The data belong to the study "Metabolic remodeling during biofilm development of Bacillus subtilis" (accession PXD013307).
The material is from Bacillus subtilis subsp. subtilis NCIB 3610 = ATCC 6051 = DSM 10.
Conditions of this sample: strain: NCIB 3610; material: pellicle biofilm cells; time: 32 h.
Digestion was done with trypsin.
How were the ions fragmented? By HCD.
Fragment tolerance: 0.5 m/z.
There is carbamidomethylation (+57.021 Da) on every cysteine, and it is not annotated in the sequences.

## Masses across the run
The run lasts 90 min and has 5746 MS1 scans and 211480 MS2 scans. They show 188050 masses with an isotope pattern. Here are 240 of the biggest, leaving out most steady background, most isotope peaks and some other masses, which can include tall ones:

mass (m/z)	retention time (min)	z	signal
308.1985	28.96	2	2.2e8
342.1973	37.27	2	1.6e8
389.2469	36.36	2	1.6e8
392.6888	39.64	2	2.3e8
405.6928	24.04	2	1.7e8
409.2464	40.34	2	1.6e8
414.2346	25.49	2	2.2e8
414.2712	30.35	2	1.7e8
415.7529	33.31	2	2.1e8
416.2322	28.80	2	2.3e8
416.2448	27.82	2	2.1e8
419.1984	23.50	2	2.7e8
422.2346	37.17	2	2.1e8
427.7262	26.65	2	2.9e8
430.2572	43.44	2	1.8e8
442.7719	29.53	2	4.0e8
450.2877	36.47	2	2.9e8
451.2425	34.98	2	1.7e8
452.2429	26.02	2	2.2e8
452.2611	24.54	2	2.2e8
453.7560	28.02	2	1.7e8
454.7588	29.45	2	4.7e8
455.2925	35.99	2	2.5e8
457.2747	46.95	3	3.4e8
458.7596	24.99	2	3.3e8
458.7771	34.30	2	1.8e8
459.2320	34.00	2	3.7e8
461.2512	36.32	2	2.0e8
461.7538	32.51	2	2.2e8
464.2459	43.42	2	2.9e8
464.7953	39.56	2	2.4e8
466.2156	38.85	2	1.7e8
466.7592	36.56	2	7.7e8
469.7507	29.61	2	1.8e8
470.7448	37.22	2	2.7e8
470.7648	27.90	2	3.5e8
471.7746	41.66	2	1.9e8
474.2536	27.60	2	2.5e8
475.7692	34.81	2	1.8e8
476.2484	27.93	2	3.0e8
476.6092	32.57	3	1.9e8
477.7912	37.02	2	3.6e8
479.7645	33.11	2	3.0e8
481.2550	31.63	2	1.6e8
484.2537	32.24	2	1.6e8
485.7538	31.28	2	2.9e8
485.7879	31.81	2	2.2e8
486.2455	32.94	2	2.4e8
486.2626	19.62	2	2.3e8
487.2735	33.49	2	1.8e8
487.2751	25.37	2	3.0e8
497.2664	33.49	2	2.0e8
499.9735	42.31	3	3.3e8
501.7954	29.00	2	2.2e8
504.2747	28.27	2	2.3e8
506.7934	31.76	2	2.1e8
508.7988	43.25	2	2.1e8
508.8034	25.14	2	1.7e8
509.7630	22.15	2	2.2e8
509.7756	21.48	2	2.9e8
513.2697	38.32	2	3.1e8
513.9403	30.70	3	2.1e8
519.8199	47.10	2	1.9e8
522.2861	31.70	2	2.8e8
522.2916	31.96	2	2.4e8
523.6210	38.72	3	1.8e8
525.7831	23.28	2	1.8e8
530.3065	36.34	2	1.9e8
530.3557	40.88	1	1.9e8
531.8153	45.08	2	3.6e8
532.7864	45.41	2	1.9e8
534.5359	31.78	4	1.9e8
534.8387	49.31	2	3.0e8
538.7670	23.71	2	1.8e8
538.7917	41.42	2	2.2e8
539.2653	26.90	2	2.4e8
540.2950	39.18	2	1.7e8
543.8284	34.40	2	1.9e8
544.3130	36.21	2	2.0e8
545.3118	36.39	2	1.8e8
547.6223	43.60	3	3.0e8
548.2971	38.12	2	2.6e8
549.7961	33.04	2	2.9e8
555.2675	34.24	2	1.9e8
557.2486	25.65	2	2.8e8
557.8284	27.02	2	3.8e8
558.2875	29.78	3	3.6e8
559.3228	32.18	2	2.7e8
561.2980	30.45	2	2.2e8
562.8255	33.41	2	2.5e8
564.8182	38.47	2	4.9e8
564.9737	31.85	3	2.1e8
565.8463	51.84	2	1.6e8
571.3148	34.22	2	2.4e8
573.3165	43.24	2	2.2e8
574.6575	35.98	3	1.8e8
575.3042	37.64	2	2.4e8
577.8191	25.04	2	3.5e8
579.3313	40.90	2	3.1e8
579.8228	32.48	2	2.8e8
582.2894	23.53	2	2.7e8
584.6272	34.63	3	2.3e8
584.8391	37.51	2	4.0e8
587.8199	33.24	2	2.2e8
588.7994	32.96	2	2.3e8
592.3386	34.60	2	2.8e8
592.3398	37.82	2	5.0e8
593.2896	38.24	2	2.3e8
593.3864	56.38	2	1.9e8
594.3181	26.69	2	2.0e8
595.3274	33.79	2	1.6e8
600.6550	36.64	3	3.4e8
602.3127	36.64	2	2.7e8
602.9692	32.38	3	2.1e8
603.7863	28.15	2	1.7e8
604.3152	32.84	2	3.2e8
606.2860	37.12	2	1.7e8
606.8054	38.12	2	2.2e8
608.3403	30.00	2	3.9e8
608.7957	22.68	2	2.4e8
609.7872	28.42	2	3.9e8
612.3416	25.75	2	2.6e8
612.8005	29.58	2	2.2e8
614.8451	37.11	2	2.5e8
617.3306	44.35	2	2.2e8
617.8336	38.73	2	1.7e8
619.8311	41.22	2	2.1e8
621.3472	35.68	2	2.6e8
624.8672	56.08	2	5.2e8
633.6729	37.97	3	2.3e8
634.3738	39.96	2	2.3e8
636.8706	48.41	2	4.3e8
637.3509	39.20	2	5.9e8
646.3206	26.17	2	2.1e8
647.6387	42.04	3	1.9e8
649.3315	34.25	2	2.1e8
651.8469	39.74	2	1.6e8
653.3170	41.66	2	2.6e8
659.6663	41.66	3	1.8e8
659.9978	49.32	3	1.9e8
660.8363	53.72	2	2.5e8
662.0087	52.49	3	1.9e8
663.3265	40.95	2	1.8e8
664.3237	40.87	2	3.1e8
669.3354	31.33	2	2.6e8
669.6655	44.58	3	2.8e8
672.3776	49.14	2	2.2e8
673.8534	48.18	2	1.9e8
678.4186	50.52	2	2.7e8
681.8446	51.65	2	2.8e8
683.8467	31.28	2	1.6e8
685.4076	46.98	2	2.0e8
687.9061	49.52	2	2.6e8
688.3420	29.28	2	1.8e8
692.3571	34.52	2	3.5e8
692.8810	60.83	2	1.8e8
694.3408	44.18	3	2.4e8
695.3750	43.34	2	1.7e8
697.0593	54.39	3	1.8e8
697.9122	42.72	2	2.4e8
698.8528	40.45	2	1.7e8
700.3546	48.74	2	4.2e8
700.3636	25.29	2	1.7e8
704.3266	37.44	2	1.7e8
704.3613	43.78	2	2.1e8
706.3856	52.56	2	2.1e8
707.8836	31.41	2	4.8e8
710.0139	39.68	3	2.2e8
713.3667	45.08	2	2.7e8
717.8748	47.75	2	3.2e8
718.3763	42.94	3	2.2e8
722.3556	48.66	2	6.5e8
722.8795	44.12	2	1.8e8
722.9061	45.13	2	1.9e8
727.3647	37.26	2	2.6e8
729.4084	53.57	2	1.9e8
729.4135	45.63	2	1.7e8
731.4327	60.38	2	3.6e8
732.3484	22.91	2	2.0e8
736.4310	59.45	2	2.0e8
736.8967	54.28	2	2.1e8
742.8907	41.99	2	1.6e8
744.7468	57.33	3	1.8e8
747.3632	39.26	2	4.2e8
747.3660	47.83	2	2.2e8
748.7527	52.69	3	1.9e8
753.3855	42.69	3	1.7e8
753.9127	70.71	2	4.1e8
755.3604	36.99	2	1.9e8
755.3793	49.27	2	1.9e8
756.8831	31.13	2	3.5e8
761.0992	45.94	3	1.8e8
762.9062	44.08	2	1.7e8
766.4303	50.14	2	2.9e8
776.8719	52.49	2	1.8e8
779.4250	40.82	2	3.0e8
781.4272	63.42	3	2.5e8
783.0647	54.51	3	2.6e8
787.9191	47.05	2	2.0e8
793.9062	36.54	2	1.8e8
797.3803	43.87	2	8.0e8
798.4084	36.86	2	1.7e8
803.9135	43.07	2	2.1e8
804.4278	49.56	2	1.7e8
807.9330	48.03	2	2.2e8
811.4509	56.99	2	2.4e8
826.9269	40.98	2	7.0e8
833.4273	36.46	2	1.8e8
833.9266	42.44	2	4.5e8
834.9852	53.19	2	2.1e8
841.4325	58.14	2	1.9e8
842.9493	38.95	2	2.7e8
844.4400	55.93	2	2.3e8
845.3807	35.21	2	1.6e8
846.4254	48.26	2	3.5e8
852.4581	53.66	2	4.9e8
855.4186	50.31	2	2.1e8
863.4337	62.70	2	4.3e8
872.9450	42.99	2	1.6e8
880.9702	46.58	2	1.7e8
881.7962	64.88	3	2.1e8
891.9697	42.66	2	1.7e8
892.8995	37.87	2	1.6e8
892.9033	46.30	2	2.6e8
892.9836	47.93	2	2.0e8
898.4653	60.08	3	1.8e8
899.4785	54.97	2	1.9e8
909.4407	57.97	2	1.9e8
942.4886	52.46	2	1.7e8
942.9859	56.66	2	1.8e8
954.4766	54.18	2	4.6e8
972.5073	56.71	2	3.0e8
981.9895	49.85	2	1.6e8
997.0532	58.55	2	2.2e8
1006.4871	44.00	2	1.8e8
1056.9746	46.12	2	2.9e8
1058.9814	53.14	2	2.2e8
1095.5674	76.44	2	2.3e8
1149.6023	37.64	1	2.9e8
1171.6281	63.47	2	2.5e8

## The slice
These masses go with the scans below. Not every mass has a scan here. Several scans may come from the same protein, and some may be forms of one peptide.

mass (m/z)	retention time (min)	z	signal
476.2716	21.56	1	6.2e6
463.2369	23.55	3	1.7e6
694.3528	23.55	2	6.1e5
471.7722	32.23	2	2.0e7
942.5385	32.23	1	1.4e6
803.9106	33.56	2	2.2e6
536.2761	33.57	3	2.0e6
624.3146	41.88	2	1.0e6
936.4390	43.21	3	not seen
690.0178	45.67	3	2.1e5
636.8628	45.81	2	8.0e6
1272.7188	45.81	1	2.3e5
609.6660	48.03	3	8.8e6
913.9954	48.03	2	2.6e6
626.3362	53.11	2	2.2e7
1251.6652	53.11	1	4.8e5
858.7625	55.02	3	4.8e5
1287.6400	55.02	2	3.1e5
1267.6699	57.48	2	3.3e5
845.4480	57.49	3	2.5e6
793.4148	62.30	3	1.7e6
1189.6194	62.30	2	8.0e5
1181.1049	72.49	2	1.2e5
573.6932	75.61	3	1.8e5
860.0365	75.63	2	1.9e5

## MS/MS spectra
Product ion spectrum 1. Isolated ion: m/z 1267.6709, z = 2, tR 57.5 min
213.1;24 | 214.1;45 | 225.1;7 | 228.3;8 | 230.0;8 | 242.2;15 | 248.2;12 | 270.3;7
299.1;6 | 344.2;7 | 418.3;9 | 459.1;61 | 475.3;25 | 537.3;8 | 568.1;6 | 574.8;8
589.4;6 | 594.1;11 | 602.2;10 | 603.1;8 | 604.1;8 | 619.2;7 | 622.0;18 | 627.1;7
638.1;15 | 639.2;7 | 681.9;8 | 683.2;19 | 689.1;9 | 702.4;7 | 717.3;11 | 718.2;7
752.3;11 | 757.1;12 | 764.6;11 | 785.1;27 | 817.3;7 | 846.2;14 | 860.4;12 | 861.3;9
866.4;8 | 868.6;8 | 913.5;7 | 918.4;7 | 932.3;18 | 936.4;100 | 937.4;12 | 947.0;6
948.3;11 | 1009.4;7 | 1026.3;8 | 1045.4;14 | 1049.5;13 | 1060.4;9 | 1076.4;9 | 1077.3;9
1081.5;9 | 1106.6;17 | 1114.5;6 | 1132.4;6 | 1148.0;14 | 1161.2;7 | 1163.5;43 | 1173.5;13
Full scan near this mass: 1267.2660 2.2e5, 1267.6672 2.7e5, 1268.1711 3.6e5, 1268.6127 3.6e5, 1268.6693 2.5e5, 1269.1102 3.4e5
Assigned peaks:
ion	m/z
y5	619.2
y7	860.4
y9	1060.4
y11^2	638.1
b2	270.3
b6	717.3
b9	1076.4
a2	242.2
Possible identities: {"RLNGFETEEAIITAEQIPTVFR": "very strong, 99%"}
Source protein: Pyrrolidone-carboxylate peptidase (pcp, P28618)

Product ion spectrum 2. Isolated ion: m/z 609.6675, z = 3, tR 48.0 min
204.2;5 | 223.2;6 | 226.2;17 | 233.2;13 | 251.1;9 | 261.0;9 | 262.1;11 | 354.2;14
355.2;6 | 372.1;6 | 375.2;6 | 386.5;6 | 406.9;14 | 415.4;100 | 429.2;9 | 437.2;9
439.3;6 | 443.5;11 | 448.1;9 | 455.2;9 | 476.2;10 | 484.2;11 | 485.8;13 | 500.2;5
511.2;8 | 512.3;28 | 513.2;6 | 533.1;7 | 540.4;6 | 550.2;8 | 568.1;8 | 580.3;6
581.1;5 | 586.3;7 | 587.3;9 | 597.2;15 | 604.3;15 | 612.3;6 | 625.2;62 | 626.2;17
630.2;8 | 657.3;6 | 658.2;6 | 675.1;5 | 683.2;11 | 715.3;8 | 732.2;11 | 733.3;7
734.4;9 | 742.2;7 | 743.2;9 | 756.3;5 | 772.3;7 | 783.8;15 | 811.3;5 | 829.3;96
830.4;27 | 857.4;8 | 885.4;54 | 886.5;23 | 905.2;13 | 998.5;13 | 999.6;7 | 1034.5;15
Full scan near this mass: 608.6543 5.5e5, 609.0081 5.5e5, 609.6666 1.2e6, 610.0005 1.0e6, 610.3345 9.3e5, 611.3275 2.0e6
Assigned peaks:
ion	m/z
y4	476.2
y5	604.3
y6	732.2
y7	829.3
y7^2	415.4
b5	512.3
b6	625.2
b8^2	443.5
b9	998.5
b11^2	612.3
y5-18	586.3
y6-17	715.3
y7-18	811.3
a5	484.2
y2 or b3	262.1
y13^2 or b14^2	783.8
b8 or y15^2	885.4
b5+i	513.2
b6+i	626.2
y6+i	733.3
y7+i	830.4
b9+i	999.6
Possible identities: {"GGFIHIPYIPQQTIDK": "very strong, 99%"}
Source protein: Pyrrolidone-carboxylate peptidase (pcp, P28618)

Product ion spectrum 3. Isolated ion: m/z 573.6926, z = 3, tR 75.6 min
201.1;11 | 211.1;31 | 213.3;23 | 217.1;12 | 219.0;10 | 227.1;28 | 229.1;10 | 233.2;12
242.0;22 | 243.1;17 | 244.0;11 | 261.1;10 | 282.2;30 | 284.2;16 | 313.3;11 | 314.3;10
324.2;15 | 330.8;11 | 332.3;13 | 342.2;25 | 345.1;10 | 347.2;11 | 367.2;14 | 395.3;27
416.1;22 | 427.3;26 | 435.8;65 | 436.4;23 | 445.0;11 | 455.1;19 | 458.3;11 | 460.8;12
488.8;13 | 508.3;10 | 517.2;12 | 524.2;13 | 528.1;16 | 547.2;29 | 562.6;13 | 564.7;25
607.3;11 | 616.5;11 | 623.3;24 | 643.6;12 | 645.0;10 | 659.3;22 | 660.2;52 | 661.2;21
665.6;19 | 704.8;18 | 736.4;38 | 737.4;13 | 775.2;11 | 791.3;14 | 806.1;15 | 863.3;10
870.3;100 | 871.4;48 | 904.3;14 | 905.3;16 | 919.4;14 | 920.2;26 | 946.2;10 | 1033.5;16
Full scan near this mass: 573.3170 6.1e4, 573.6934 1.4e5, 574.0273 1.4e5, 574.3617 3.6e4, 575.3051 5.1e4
Assigned peaks:
ion	m/z
y3	345.1
y4	416.1
y5	547.2
y6	660.2
y6^2	330.8
y8	870.3
y8^2	435.8
y10^2	528.1
b3	342.2
b4	455.1
b7	736.4
y6+i	661.2
b7+i	737.4
y8+i	871.4
Possible identities: {"LVEIPLAIPIIMAGIR": "very strong, 99%"}
Source protein: Glycine betaine/carnitine/choline transport system permease protein OpuCB (opuCB, O34878)

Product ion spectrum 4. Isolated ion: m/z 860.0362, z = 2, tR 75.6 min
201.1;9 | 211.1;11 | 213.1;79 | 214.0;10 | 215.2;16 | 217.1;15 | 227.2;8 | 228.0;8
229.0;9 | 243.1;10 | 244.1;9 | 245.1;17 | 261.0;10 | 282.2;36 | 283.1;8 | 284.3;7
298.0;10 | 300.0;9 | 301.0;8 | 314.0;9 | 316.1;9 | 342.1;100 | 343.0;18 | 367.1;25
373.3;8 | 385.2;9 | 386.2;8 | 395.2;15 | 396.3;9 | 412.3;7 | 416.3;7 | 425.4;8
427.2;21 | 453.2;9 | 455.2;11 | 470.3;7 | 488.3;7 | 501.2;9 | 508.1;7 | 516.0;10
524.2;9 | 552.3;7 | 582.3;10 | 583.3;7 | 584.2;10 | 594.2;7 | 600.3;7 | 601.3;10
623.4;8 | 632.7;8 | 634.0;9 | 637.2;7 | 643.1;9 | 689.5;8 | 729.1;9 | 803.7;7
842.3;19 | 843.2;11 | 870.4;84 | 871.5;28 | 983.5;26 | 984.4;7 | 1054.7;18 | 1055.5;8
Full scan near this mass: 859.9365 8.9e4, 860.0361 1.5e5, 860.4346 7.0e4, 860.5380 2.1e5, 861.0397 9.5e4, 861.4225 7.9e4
The same neutral mass as scan 3, at another charge and at about the same time. Recurring here: that scan's b3, b4, y4 and y8.
Assigned peaks:
ion	m/z
y4	416.3
y8	870.4
y9	983.5
y10	1054.7
y11^2	584.2
y13^2	689.5
b2	213.1
b3	342.1
b4	455.2
b5	552.3
a3	314.0
a4	427.2
a5	524.2
y8+i	871.5
y9+i	984.4
y10+i	1055.5
Possible identities: {"LVEIPLAIPIIMAGIR": "very strong, 99%"}
Source protein: Glycine betaine/carnitine/choline transport system permease protein OpuCB (opuCB, O34878)

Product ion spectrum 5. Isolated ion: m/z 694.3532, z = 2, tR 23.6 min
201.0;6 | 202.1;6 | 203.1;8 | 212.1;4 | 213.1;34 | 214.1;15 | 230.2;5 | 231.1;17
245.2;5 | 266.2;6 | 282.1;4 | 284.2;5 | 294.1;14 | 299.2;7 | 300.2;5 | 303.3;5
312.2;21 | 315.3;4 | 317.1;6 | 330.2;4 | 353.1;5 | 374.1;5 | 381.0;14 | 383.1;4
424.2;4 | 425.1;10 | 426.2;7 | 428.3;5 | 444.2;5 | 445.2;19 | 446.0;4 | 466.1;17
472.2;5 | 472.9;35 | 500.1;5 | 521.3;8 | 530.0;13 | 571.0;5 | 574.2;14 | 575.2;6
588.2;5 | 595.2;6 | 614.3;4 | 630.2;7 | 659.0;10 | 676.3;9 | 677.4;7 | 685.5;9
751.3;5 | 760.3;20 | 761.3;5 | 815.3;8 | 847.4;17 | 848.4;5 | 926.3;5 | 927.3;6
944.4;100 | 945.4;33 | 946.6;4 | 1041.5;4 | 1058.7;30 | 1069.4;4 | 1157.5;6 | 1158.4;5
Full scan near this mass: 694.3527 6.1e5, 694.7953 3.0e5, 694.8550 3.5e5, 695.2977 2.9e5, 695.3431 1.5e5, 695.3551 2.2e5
Assigned peaks:
ion	m/z
y2	303.3
y3	374.1
y4	445.2
y5	574.2
y6	760.3
y6^2	381.0
y7	847.4
y7^2	424.2
y8	944.4
y8^2	472.9
y9	1058.7
y9^2	530.0
y10	1157.5
b2	231.1
b3	330.2
b4	444.2
y4-17	428.3
y9-17	1041.5
b2-18	213.1
b3-18	312.2
b8-17	926.3
a2	203.1
parent-18^2	685.5
y4+i	446.0
y5+i	575.2
y6+i	761.3
y7+i	848.4
y8+i	945.4
y10+i	1158.4
Possible identities: {"ETVNPSWEAAKR": "very strong, 99%"}
Source protein: Pyrrolidone-carboxylate peptidase (pcp, P28618)

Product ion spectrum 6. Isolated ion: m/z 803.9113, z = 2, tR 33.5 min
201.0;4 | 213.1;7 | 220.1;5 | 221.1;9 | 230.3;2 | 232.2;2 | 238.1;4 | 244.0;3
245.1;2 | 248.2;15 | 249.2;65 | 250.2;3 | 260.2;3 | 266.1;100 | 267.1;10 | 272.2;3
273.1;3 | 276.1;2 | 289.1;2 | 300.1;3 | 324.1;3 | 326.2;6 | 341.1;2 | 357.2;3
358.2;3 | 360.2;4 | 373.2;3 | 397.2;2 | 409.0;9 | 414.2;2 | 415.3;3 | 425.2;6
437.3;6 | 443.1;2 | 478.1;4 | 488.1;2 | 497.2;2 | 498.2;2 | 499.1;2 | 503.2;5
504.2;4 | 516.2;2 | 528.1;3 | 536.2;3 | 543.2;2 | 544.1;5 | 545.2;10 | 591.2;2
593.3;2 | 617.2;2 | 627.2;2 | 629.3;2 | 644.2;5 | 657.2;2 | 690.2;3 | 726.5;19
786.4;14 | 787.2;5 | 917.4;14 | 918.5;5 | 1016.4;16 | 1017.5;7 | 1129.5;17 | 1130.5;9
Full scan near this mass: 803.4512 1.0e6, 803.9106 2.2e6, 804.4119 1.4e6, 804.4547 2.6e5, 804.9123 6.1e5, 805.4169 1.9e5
Assigned peaks:
ion	m/z
y3	289.1
y4	360.2
y6	545.2
y7	644.2
y9	917.4
y10	1016.4
y11	1129.5
b2	266.1
b4	478.1
b5	591.2
b6	690.2
y6-17	528.1
y7-17	627.2
y14-18^2	726.5
b2-18	248.2
b2-17	249.2
b7-17	786.4
a2	238.1
y9+i	918.5
y10+i	1017.5
y11+i	1130.5
Possible identities: {"HQPDIVICVGQAGGR": "very strong, 99%"}
Source protein: Pyrrolidone-carboxylate peptidase (pcp, P28618)

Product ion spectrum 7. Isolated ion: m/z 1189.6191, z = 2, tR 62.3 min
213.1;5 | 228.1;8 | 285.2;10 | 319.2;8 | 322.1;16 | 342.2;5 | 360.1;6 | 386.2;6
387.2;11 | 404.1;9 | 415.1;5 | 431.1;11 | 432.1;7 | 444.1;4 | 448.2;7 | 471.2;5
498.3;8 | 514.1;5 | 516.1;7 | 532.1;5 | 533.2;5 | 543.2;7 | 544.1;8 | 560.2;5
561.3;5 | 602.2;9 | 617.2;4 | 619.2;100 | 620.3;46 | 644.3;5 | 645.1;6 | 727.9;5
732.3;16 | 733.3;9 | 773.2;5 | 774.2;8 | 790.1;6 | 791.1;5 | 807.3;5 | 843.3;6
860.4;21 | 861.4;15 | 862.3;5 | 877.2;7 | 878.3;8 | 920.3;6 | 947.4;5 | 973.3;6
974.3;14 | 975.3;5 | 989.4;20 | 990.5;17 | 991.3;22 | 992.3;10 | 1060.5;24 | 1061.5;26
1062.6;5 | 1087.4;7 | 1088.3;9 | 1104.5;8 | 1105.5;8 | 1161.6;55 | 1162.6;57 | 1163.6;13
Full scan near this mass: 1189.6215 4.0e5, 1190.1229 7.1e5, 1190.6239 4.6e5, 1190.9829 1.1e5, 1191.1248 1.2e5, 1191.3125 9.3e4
Compared with scan 1, the neutral mass is about 156.10 Da lighter. Shared peaks include that scan's y5, y7 and y9. Moved by the same mass: that scan's b9 to 920.3 (b8 here).
Assigned peaks:
ion	m/z
y2	322.1
y5	619.2
y6	732.3
y7	860.4
y8	989.4
y9	1060.5
y10	1161.6
b2	228.1
b3	285.2
b8	920.3
b9	991.3
b10	1104.5
y5-17	602.2
y7-17	843.3
b4-17	415.1
b5-18	543.2
b5-17	544.1
b6-18	644.3
b6-17	645.1
b7-18	773.2
b7-17	774.2
b9-18	973.3
b9-17	974.3
b10-17	1087.4
a4 or y3-17	404.1
y5+i	620.3
y6+i	733.3
y7+i	861.4
b9-17+i	975.3
b9+i	992.3
Possible identities: {"LNGFETEEAIITAEQIPTVFR": "very strong, 99%"}
Source protein: Pyrrolidone-carboxylate peptidase (pcp, P28618)

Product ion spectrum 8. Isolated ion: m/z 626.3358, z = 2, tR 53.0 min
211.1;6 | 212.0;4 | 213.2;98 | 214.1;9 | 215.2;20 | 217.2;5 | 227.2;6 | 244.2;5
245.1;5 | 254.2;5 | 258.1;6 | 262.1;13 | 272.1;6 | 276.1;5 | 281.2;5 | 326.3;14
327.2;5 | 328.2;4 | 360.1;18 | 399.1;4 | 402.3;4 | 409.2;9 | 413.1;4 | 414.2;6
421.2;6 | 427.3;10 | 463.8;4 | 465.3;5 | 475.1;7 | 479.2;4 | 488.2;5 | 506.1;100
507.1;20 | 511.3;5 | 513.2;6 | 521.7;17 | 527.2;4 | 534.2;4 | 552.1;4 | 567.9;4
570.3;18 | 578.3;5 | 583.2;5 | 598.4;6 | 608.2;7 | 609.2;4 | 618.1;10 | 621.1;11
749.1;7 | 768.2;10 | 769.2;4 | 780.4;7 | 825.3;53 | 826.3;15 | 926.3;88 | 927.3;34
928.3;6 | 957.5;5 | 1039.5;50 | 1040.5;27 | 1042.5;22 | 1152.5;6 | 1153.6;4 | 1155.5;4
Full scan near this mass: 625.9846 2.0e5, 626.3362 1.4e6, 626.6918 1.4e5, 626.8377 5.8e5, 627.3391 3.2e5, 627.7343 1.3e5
Assigned peaks:
ion	m/z
y2	262.1
y4	506.1
y5	621.1
y6	768.2
y7	825.3
y8	926.3
y8^2	463.8
y9	1039.5
y10	1152.5
b2	213.2
b3	326.3
b4	427.3
y2-18	244.2
y4-18	488.2
a4	399.1
y3 or b4-18	409.2
parent-17^2	618.1
y4+i	507.1
y6+i	769.2
y7+i	826.3
y8+i	927.3
y9+i	1040.5
y10+i	1153.6
Possible identities: {"VLITGFDPFDK": "very strong, 99%"}
Source protein: Pyrrolidone-carboxylate peptidase (pcp, P28618)

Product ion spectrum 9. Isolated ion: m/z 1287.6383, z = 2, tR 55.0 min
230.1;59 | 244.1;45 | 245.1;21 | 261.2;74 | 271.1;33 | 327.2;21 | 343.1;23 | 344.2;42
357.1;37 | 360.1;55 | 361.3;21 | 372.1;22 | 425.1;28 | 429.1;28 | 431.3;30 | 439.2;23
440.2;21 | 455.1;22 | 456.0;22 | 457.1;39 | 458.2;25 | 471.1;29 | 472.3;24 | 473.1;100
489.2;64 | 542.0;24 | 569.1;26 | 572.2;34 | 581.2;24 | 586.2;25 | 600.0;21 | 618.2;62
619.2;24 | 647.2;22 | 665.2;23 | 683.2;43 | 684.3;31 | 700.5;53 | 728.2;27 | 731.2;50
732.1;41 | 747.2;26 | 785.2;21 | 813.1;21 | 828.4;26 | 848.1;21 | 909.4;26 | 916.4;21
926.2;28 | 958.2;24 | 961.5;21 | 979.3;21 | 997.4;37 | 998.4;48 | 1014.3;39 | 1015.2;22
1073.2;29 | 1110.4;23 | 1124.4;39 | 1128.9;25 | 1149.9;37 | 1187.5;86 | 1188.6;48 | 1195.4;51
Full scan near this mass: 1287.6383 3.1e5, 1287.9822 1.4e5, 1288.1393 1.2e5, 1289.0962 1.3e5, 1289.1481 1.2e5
Assigned peaks:
ion	m/z
y2	261.2
y3	360.1
y4	489.2
y5	618.2
y6	731.2
y10	1187.5
b2	230.1
b3	344.2
b4	473.1
b5	586.2
b9	1014.3
y3-17	343.1
y4-18	471.1
b3-17	327.2
b4-18	455.1
b5-17	569.1
b6-18	683.2
b9-17	997.4
b10-17	1110.4
y5+i	619.2
b9+i	1015.2
y10+i	1188.6
Possible identities: {"TQNEIDNQAIFINDNILEEVNK": "very strong, 99%"}
Source protein: Uncharacterized protein YyaP (yyaP, P37508)

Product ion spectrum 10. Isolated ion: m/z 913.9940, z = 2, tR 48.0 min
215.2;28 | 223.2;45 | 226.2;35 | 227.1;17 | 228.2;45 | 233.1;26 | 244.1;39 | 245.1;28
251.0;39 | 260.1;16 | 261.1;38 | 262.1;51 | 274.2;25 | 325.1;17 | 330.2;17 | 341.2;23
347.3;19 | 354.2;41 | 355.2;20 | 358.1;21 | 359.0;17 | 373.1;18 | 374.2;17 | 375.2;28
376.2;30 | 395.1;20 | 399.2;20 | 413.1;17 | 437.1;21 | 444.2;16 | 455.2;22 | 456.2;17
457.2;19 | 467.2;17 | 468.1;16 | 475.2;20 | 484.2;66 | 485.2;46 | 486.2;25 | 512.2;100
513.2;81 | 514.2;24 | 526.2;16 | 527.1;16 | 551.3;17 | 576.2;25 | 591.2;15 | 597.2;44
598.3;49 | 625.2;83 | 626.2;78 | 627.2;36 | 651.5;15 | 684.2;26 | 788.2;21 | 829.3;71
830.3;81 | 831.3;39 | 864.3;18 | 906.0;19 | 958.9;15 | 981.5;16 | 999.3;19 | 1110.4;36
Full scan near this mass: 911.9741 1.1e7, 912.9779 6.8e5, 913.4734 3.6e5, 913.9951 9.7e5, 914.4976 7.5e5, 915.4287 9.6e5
The same neutral mass as scan 2, in a different charge state and at about the same time. Shared peaks include scan 2's b5, b6 and y7.
Assigned peaks:
ion	m/z
y7	829.3
b5	512.2
b6	625.2
b3-18	244.1
a4	347.3
a5	484.2
y2 or b3	262.1
b4 or y3	375.2
Possible identities: {"GGFIHIPYIPQQTIDK": "strong, 90%"}
Source protein: Pyrrolidone-carboxylate peptidase (pcp, P28618)

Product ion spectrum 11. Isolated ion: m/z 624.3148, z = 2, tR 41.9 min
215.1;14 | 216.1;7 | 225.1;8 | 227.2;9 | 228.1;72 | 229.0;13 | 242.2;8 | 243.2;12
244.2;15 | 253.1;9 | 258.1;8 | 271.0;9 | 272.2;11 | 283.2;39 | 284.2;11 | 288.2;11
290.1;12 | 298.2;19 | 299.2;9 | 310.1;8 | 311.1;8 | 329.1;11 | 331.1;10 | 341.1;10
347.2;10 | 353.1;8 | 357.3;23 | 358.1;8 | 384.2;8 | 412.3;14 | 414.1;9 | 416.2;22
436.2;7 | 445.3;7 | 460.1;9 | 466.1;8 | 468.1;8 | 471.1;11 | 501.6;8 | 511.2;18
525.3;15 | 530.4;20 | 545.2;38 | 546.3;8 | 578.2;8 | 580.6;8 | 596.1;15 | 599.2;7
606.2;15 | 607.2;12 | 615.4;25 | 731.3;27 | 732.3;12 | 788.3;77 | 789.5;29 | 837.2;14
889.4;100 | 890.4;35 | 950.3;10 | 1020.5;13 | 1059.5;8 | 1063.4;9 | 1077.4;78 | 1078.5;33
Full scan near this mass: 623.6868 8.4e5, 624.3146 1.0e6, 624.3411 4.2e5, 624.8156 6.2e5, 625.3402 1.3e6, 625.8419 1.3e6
Assigned peaks:
ion	m/z
y2	288.2
y3	416.2
y4	545.2
y5	731.3
y6	788.3
y7	889.4
y7^2	445.3
y8	1020.5
y9	1077.4
b3	228.1
b5	460.1
y7-18^2	436.2
y9-18	1059.5
b4-18	341.1
a4	331.1
parent-18^2	615.4
y4+i	546.3
y5+i	732.3
y6+i	789.5
y7+i	890.4
y9+i	1078.5
Possible identities: {"GIGMTGWEQIR": "very strong, 99%"}
Source protein: Glycine betaine/carnitine/choline transport system permease protein OpuCB (opuCB, O34878)

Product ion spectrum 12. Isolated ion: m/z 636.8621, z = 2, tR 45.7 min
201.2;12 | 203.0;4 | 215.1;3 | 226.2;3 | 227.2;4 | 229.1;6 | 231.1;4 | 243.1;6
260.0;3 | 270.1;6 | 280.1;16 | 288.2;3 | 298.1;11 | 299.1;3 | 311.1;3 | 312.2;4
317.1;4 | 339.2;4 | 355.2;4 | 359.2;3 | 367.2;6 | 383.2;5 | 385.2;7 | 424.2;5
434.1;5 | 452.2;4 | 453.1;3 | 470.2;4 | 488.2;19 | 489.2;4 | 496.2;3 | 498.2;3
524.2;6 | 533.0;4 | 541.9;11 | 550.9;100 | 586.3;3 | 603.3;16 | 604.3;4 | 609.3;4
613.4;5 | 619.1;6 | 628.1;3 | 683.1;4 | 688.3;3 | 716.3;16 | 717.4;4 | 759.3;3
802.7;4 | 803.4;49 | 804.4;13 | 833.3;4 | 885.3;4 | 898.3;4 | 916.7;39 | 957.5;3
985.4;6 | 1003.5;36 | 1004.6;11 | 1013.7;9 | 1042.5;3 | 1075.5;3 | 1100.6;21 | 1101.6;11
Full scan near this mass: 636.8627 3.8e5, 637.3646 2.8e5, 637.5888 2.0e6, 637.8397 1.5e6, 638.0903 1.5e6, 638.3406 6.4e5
Assigned peaks:
ion	m/z
y4	488.2
y5	603.3
y6	716.3
y7	803.4
y8	916.7
y9	1003.5
y10	1100.6
y10^2	550.9
b3	270.1
y10-18^2	541.9
b4-18	339.2
b5-18	452.2
y4+i	489.2
y5+i	604.3
y6+i	717.4
y7+i	804.4
y9+i	1004.6
y10+i	1101.6
Possible identities: {"TAPSLSLDTIVR": "very strong, 98%"}
Source protein: Pyrrolidone-carboxylate peptidase (pcp, P28618)

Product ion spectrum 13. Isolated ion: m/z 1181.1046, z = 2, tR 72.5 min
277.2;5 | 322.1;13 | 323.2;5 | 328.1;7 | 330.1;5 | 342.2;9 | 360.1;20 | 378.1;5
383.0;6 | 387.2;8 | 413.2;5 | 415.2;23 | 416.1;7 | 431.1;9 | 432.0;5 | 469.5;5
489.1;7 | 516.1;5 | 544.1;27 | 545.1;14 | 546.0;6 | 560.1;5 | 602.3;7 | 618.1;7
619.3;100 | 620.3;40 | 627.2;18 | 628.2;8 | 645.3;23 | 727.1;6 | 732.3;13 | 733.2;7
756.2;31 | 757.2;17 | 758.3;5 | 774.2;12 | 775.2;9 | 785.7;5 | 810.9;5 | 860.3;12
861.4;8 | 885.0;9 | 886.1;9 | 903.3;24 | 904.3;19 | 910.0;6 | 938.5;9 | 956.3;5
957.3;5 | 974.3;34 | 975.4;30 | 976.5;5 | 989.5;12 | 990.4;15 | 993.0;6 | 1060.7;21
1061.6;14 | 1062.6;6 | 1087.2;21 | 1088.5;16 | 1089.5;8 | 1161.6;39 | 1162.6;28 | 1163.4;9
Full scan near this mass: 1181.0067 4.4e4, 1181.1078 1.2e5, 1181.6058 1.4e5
Compared with scan 7, the neutral mass is about 17.03 Da lighter. Shared peaks include that scan's y2, y5, y6, y7, y8, y9 and y10. Moved by the same mass: that scan's b8 to 903.3, b9 to 974.3, b10 to 1087.2.
Assigned peaks:
ion	m/z
y2	322.1
y5	619.3
y6	732.3
y7	860.3
y8	989.5
y9	1060.7
y10	1161.6
b4	415.2
b5	544.1
b6	645.3
b7	774.2
b8	903.3
b9	974.3
b10	1087.2
y5-17	602.3
b6-18	627.2
b7-18	756.2
b9-18	956.3
a4	387.2
a5	516.1
b4+i	416.1
y5+i	620.3
y6+i	733.2
y7+i	861.4
y9+i	1061.6
y10+i	1162.6
Possible identities: {"LN(-17.03)GFETEEAIITAEQIPTVFR": "moderate, 70%", "none of these": "very weak, 30%"}
Source protein: Pyrrolidone-carboxylate peptidase (pcp, P28618), if the peptide is right

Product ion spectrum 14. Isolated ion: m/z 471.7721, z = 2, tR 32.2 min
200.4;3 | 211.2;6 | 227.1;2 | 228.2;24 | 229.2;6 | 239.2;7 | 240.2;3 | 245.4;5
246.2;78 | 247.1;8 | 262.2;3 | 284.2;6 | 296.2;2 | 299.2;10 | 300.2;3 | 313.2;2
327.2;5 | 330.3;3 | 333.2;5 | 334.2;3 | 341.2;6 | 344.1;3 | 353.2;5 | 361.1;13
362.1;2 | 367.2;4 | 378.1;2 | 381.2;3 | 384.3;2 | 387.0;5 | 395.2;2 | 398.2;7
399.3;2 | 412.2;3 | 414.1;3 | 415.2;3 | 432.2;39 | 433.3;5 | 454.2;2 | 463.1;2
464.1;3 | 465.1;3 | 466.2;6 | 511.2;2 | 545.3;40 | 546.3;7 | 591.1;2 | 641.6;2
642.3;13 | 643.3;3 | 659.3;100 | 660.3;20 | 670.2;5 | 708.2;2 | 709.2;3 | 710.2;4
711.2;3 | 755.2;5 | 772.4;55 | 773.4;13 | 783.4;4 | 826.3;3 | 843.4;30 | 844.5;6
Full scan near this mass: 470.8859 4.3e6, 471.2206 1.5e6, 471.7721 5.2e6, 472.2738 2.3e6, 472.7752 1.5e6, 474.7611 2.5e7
Assigned peaks:
ion	m/z
y2	246.2
y3	361.1
y4	432.2
y5	545.3
y6	659.3
y7	772.4
y8	843.4
b3	284.2
b4	398.2
y2-18	228.2
y3-17	344.1
y4-17	415.2
y6-17	642.3
b4-17	381.2
y3+i	362.1
b4+i	399.3
y4+i	433.3
y5+i	546.3
y6-17+i	643.3
y6+i	660.3
y7+i	773.4
y8+i	844.5
Possible identities: {"VAINLADAR": "very strong, 99%"}
Source protein: Pyrrolidone-carboxylate peptidase (pcp, P28618)

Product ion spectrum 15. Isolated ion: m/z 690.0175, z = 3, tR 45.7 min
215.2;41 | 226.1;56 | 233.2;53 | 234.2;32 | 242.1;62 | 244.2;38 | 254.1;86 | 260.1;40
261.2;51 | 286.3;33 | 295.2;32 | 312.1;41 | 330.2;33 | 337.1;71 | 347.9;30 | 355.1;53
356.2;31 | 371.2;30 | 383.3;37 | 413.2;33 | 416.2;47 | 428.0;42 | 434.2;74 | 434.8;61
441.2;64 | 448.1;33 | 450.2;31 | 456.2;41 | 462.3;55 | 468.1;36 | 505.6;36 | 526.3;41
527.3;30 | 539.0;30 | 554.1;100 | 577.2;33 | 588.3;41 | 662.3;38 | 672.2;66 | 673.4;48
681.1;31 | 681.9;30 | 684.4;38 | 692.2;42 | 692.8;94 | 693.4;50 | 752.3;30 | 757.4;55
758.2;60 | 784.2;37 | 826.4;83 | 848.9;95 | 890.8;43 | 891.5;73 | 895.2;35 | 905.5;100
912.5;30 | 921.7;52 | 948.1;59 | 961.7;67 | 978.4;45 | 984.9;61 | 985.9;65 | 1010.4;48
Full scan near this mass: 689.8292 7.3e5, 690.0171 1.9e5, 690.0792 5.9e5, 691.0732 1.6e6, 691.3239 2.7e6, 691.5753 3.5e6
Assigned peaks:
ion	m/z
y3	371.2
b2	244.2
b4	456.2
b6	672.2
b16^2	961.7
b8-17 or y15^2	912.5
Possible identities: {"NEDPDTEKELWKLVHSK": "strong, 90%", "NEDPDTEKEIWKLVHSK": "very weak, 5%"}
Source protein: Uncharacterized protein YyaP (yyaP, P37508)

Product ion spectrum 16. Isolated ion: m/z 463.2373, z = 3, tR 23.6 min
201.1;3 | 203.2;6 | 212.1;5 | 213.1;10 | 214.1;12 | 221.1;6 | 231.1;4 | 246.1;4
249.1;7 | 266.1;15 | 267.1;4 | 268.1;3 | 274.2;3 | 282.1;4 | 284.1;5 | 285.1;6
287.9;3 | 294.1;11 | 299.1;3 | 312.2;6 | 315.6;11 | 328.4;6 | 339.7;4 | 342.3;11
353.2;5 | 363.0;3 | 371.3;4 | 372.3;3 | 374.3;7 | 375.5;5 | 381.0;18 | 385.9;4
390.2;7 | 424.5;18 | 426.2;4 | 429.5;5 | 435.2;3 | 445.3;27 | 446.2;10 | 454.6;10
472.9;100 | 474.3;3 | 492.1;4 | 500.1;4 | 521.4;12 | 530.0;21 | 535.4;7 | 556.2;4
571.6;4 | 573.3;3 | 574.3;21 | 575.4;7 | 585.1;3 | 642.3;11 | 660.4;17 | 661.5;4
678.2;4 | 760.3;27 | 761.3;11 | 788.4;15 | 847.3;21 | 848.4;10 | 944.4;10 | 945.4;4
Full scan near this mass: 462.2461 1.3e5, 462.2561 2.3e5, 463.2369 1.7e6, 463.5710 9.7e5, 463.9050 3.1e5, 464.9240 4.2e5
The same neutral mass as scan 5, in a different charge state and at about the same time. Recurring here: that scan's y4, y5, y6, y7, y7^2, y8, y8^2 and y9^2.
Assigned peaks:
ion	m/z
y3	374.3
y4	445.3
y5	574.3
y6	760.3
y7	847.3
y7^2	424.5
y8	944.4
y8^2	472.9
y8^3	315.6
y9^2	530.0
b2	231.1
y2-18	285.1
b2-18	213.1
b3-18	312.2
b4-18	426.2
y4+i	446.2
y5+i	575.4
y6+i	761.3
y7+i	848.4
y8+i	945.4
Possible identities: {"ETVNPSWEAAKR": "very strong, 99%"}
Source protein: Pyrrolidone-carboxylate peptidase (pcp, P28618)

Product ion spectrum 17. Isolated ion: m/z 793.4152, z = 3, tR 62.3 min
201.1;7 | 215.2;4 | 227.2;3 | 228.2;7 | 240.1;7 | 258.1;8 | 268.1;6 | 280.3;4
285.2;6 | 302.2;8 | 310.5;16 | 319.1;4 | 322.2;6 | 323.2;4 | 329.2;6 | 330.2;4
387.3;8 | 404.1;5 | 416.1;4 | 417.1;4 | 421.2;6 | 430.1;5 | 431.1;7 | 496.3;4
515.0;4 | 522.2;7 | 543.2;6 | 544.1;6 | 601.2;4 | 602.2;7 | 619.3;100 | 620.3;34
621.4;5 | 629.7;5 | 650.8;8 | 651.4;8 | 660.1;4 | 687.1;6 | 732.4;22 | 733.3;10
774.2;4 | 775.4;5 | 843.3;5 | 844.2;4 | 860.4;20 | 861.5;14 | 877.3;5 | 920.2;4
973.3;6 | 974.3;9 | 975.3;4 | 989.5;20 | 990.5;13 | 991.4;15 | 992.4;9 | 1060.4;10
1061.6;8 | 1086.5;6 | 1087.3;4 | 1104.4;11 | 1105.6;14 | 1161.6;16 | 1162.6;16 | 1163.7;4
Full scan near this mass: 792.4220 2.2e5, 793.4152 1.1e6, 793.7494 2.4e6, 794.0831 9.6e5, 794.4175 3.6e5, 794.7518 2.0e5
Same neutral mass as scan 7, in a different charge state and at about the same time. The peaks in common include scan 7's b10, y2, y5, y6, y7, y8, y9 and y10.
Assigned peaks:
ion	m/z
y2	322.2
y3	421.2
y4	522.2
y5	619.3
y6	732.4
y7	860.4
y8	989.5
y9	1060.4
y10	1161.6
b2	228.2
b3	285.2
b8	920.2
b9	991.4
b10	1104.4
b3-17	268.1
b5-18	543.2
b7-17	774.2
b9-18	973.3
b10-18	1086.5
b12-18^2	650.8
y17^2 or b9-17	974.3
y5+i	620.3
y6+i	733.3
y7+i	861.5
y8+i	990.5
b9+i	992.4
y9+i	1061.6
b10-18+i	1087.3
Possible identities: {"LNGFETEEAIITAEQIPTVFR": "very strong, 99%"}
Source protein: Pyrrolidone-carboxylate peptidase (pcp, P28618)

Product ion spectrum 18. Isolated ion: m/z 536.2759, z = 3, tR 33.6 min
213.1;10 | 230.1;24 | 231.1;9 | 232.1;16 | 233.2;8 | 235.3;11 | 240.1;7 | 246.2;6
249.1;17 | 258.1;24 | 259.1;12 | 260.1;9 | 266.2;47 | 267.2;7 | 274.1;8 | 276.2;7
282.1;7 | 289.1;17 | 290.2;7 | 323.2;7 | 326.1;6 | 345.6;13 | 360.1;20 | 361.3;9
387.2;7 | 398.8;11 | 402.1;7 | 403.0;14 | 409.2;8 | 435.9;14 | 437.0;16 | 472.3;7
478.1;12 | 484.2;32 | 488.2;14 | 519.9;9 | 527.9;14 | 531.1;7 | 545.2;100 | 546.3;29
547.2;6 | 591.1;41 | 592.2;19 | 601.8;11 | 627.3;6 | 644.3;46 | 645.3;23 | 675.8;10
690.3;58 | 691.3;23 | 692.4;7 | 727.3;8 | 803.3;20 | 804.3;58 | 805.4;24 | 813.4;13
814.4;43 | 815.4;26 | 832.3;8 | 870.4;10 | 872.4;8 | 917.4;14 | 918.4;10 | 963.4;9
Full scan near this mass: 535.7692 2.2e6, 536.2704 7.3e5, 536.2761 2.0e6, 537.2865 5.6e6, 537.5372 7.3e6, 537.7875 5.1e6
The same neutral mass as scan 6, in a different charge state and at about the same time. The peaks in common include scan 6's b4, b5, b6, y3, y4, y6, y7 and y9.
Assigned peaks:
ion	m/z
y2	232.1
y3	289.1
y4	360.1
y5	488.2
y6	545.2
y7	644.3
y7^2	323.2
y8	804.3
y9	917.4
b2	266.2
b4	478.1
b5	591.1
b6	690.3
b6^2	345.6
b7^2	402.1
b8	963.4
y7-17	627.3
y6+i	546.3
b5+i	592.2
y7+i	645.3
b6+i	691.3
y8+i	805.4
y9+i	918.4
Possible identities: {"HQPDIVICVGQAGGR": "very strong, 99%"}
Source protein: Pyrrolidone-carboxylate peptidase (pcp, P28618)

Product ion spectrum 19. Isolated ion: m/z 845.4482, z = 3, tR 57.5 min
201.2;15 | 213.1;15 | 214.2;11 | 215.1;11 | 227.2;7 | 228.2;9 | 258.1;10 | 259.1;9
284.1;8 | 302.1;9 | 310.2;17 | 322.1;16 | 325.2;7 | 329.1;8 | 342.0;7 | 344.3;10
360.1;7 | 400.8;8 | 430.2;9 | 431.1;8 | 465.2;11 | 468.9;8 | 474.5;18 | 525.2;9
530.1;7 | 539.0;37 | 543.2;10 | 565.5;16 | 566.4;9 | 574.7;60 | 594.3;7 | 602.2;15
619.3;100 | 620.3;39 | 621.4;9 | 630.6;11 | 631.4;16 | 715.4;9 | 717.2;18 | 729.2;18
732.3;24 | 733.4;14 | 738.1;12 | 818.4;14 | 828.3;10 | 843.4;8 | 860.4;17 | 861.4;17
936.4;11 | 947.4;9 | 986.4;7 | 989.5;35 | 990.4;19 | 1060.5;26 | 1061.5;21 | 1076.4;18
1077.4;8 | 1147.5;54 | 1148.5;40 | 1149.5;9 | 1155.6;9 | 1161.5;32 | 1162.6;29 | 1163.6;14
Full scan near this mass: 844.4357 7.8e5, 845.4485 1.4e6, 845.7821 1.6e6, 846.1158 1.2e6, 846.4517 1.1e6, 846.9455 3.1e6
The same neutral mass as scan 1, at another charge and at about the same time. The peaks in common include scan 1's b6, b9, y5, y7 and y9.
Assigned peaks:
ion	m/z
y2	322.1
y5	619.3
y5^2	310.2
y6	732.3
y7	860.4
y8	989.5
y9	1060.5
y10	1161.5
b6	717.2
b7	818.4
b8	947.4
b9	1076.4
b9^2	539.0
b10	1147.5
b10^2	574.7
b11^2	630.6
b13^2	738.1
y5-17	602.2
y6-17	715.4
y7-17	843.4
y5+i	620.3
y6+i	733.4
y8+i	990.4
y9+i	1061.5
b9+i	1077.4
b10+i	1148.5
y10+i	1162.6
Possible identities: {"RLNGFETEEAIITAEQIPTVFR": "very strong, 99%"}
Source protein: Pyrrolidone-carboxylate peptidase (pcp, P28618)

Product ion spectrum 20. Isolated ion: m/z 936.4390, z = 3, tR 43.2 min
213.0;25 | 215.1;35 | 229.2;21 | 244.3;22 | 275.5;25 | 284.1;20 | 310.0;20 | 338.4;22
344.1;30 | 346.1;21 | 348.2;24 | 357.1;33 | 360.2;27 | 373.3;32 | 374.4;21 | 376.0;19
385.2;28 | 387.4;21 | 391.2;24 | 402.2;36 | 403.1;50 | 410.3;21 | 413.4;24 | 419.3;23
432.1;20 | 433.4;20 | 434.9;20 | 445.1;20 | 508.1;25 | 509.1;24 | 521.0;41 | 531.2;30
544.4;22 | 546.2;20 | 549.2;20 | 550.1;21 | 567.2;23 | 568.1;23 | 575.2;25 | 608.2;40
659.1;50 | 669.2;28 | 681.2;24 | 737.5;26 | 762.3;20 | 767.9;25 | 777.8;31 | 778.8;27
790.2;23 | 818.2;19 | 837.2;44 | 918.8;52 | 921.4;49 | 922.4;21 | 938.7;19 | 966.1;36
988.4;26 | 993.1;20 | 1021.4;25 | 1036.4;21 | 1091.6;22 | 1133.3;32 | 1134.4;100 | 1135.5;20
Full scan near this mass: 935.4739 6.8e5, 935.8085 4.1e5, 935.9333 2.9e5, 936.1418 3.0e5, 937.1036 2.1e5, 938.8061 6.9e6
Assigned peaks:
ion	m/z
y8	921.4
y9	1036.4
y10	1133.3
y10^2	567.2
y19^2	1091.6
y21^3	790.2
b9	988.4
b19^2	1021.4
y3-17	445.1
b6-18 or y4-17	608.2
y8+i	922.4
Possible identities: {"IPDNEGHQPIDEEISPDGPAAYWTR": "strong, 90%"}
Source protein: Pyrrolidone-carboxylate peptidase (pcp, P28618)

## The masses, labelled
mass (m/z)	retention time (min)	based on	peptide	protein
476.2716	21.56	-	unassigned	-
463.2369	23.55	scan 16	ETVNPSWEAAKR	pcp
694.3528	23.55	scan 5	ETVNPSWEAAKR	pcp
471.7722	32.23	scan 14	VAINLADAR	pcp
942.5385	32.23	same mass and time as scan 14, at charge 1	VAINLADAR	pcp
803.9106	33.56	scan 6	HQPDIVICVGQAGGR	pcp
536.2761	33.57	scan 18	HQPDIVICVGQAGGR	pcp
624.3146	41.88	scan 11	GIGMTGWEQIR	opuCB
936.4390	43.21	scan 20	IPDNEGHQPIDEEISPDGPAAYWTR	pcp
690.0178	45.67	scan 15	NEDPDTEKELWKLVHSK	yyaP
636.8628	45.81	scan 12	TAPSLSLDTIVR	pcp
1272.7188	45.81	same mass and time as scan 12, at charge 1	TAPSLSLDTIVR	pcp
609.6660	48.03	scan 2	GGFIHIPYIPQQTIDK	pcp
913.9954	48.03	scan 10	GGFIHIPYIPQQTIDK	pcp
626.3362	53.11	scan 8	VLITGFDPFDK	pcp
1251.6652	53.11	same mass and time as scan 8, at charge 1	VLITGFDPFDK	pcp
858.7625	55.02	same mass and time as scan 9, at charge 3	TQNEIDNQAIFINDNILEEVNK	yyaP
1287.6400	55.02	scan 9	TQNEIDNQAIFINDNILEEVNK	yyaP
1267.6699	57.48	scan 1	RLNGFETEEAIITAEQIPTVFR	pcp
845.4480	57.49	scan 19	RLNGFETEEAIITAEQIPTVFR	pcp
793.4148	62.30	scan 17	LNGFETEEAIITAEQIPTVFR	pcp
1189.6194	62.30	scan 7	LNGFETEEAIITAEQIPTVFR	pcp
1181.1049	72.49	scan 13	LN(-17.03)GFETEEAIITAEQIPTVFR (uncertain)	pcp, if the peptide is right
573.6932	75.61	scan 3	LVEIPLAIPIIMAGIR	opuCB
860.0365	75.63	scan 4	LVEIPLAIPIIMAGIR	opuCB

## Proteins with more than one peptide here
- Scans 1, 2, 5, 6, 7, 8, 10, 12, 14, 16, 17, 18, 19 and 20: 9 peptides of Pyrrolidone-carboxylate peptidase (pcp, P28618). These scans cover residues 5-48, 61-75, 83-116 and 164-191 of its 215 residues. Scan 13 may belong here too.
- Scans 3, 4 and 11: 2 peptides of Glycine betaine/carnitine/choline transport system permease protein OpuCB (opuCB, O34878). These scans cover residues 117-143 of its 217 residues.
- Scans 9 and 15: 2 peptides of Uncharacterized protein YyaP (yyaP, P37508). These scans cover residues 67-83 and 91-112 of its 188 residues.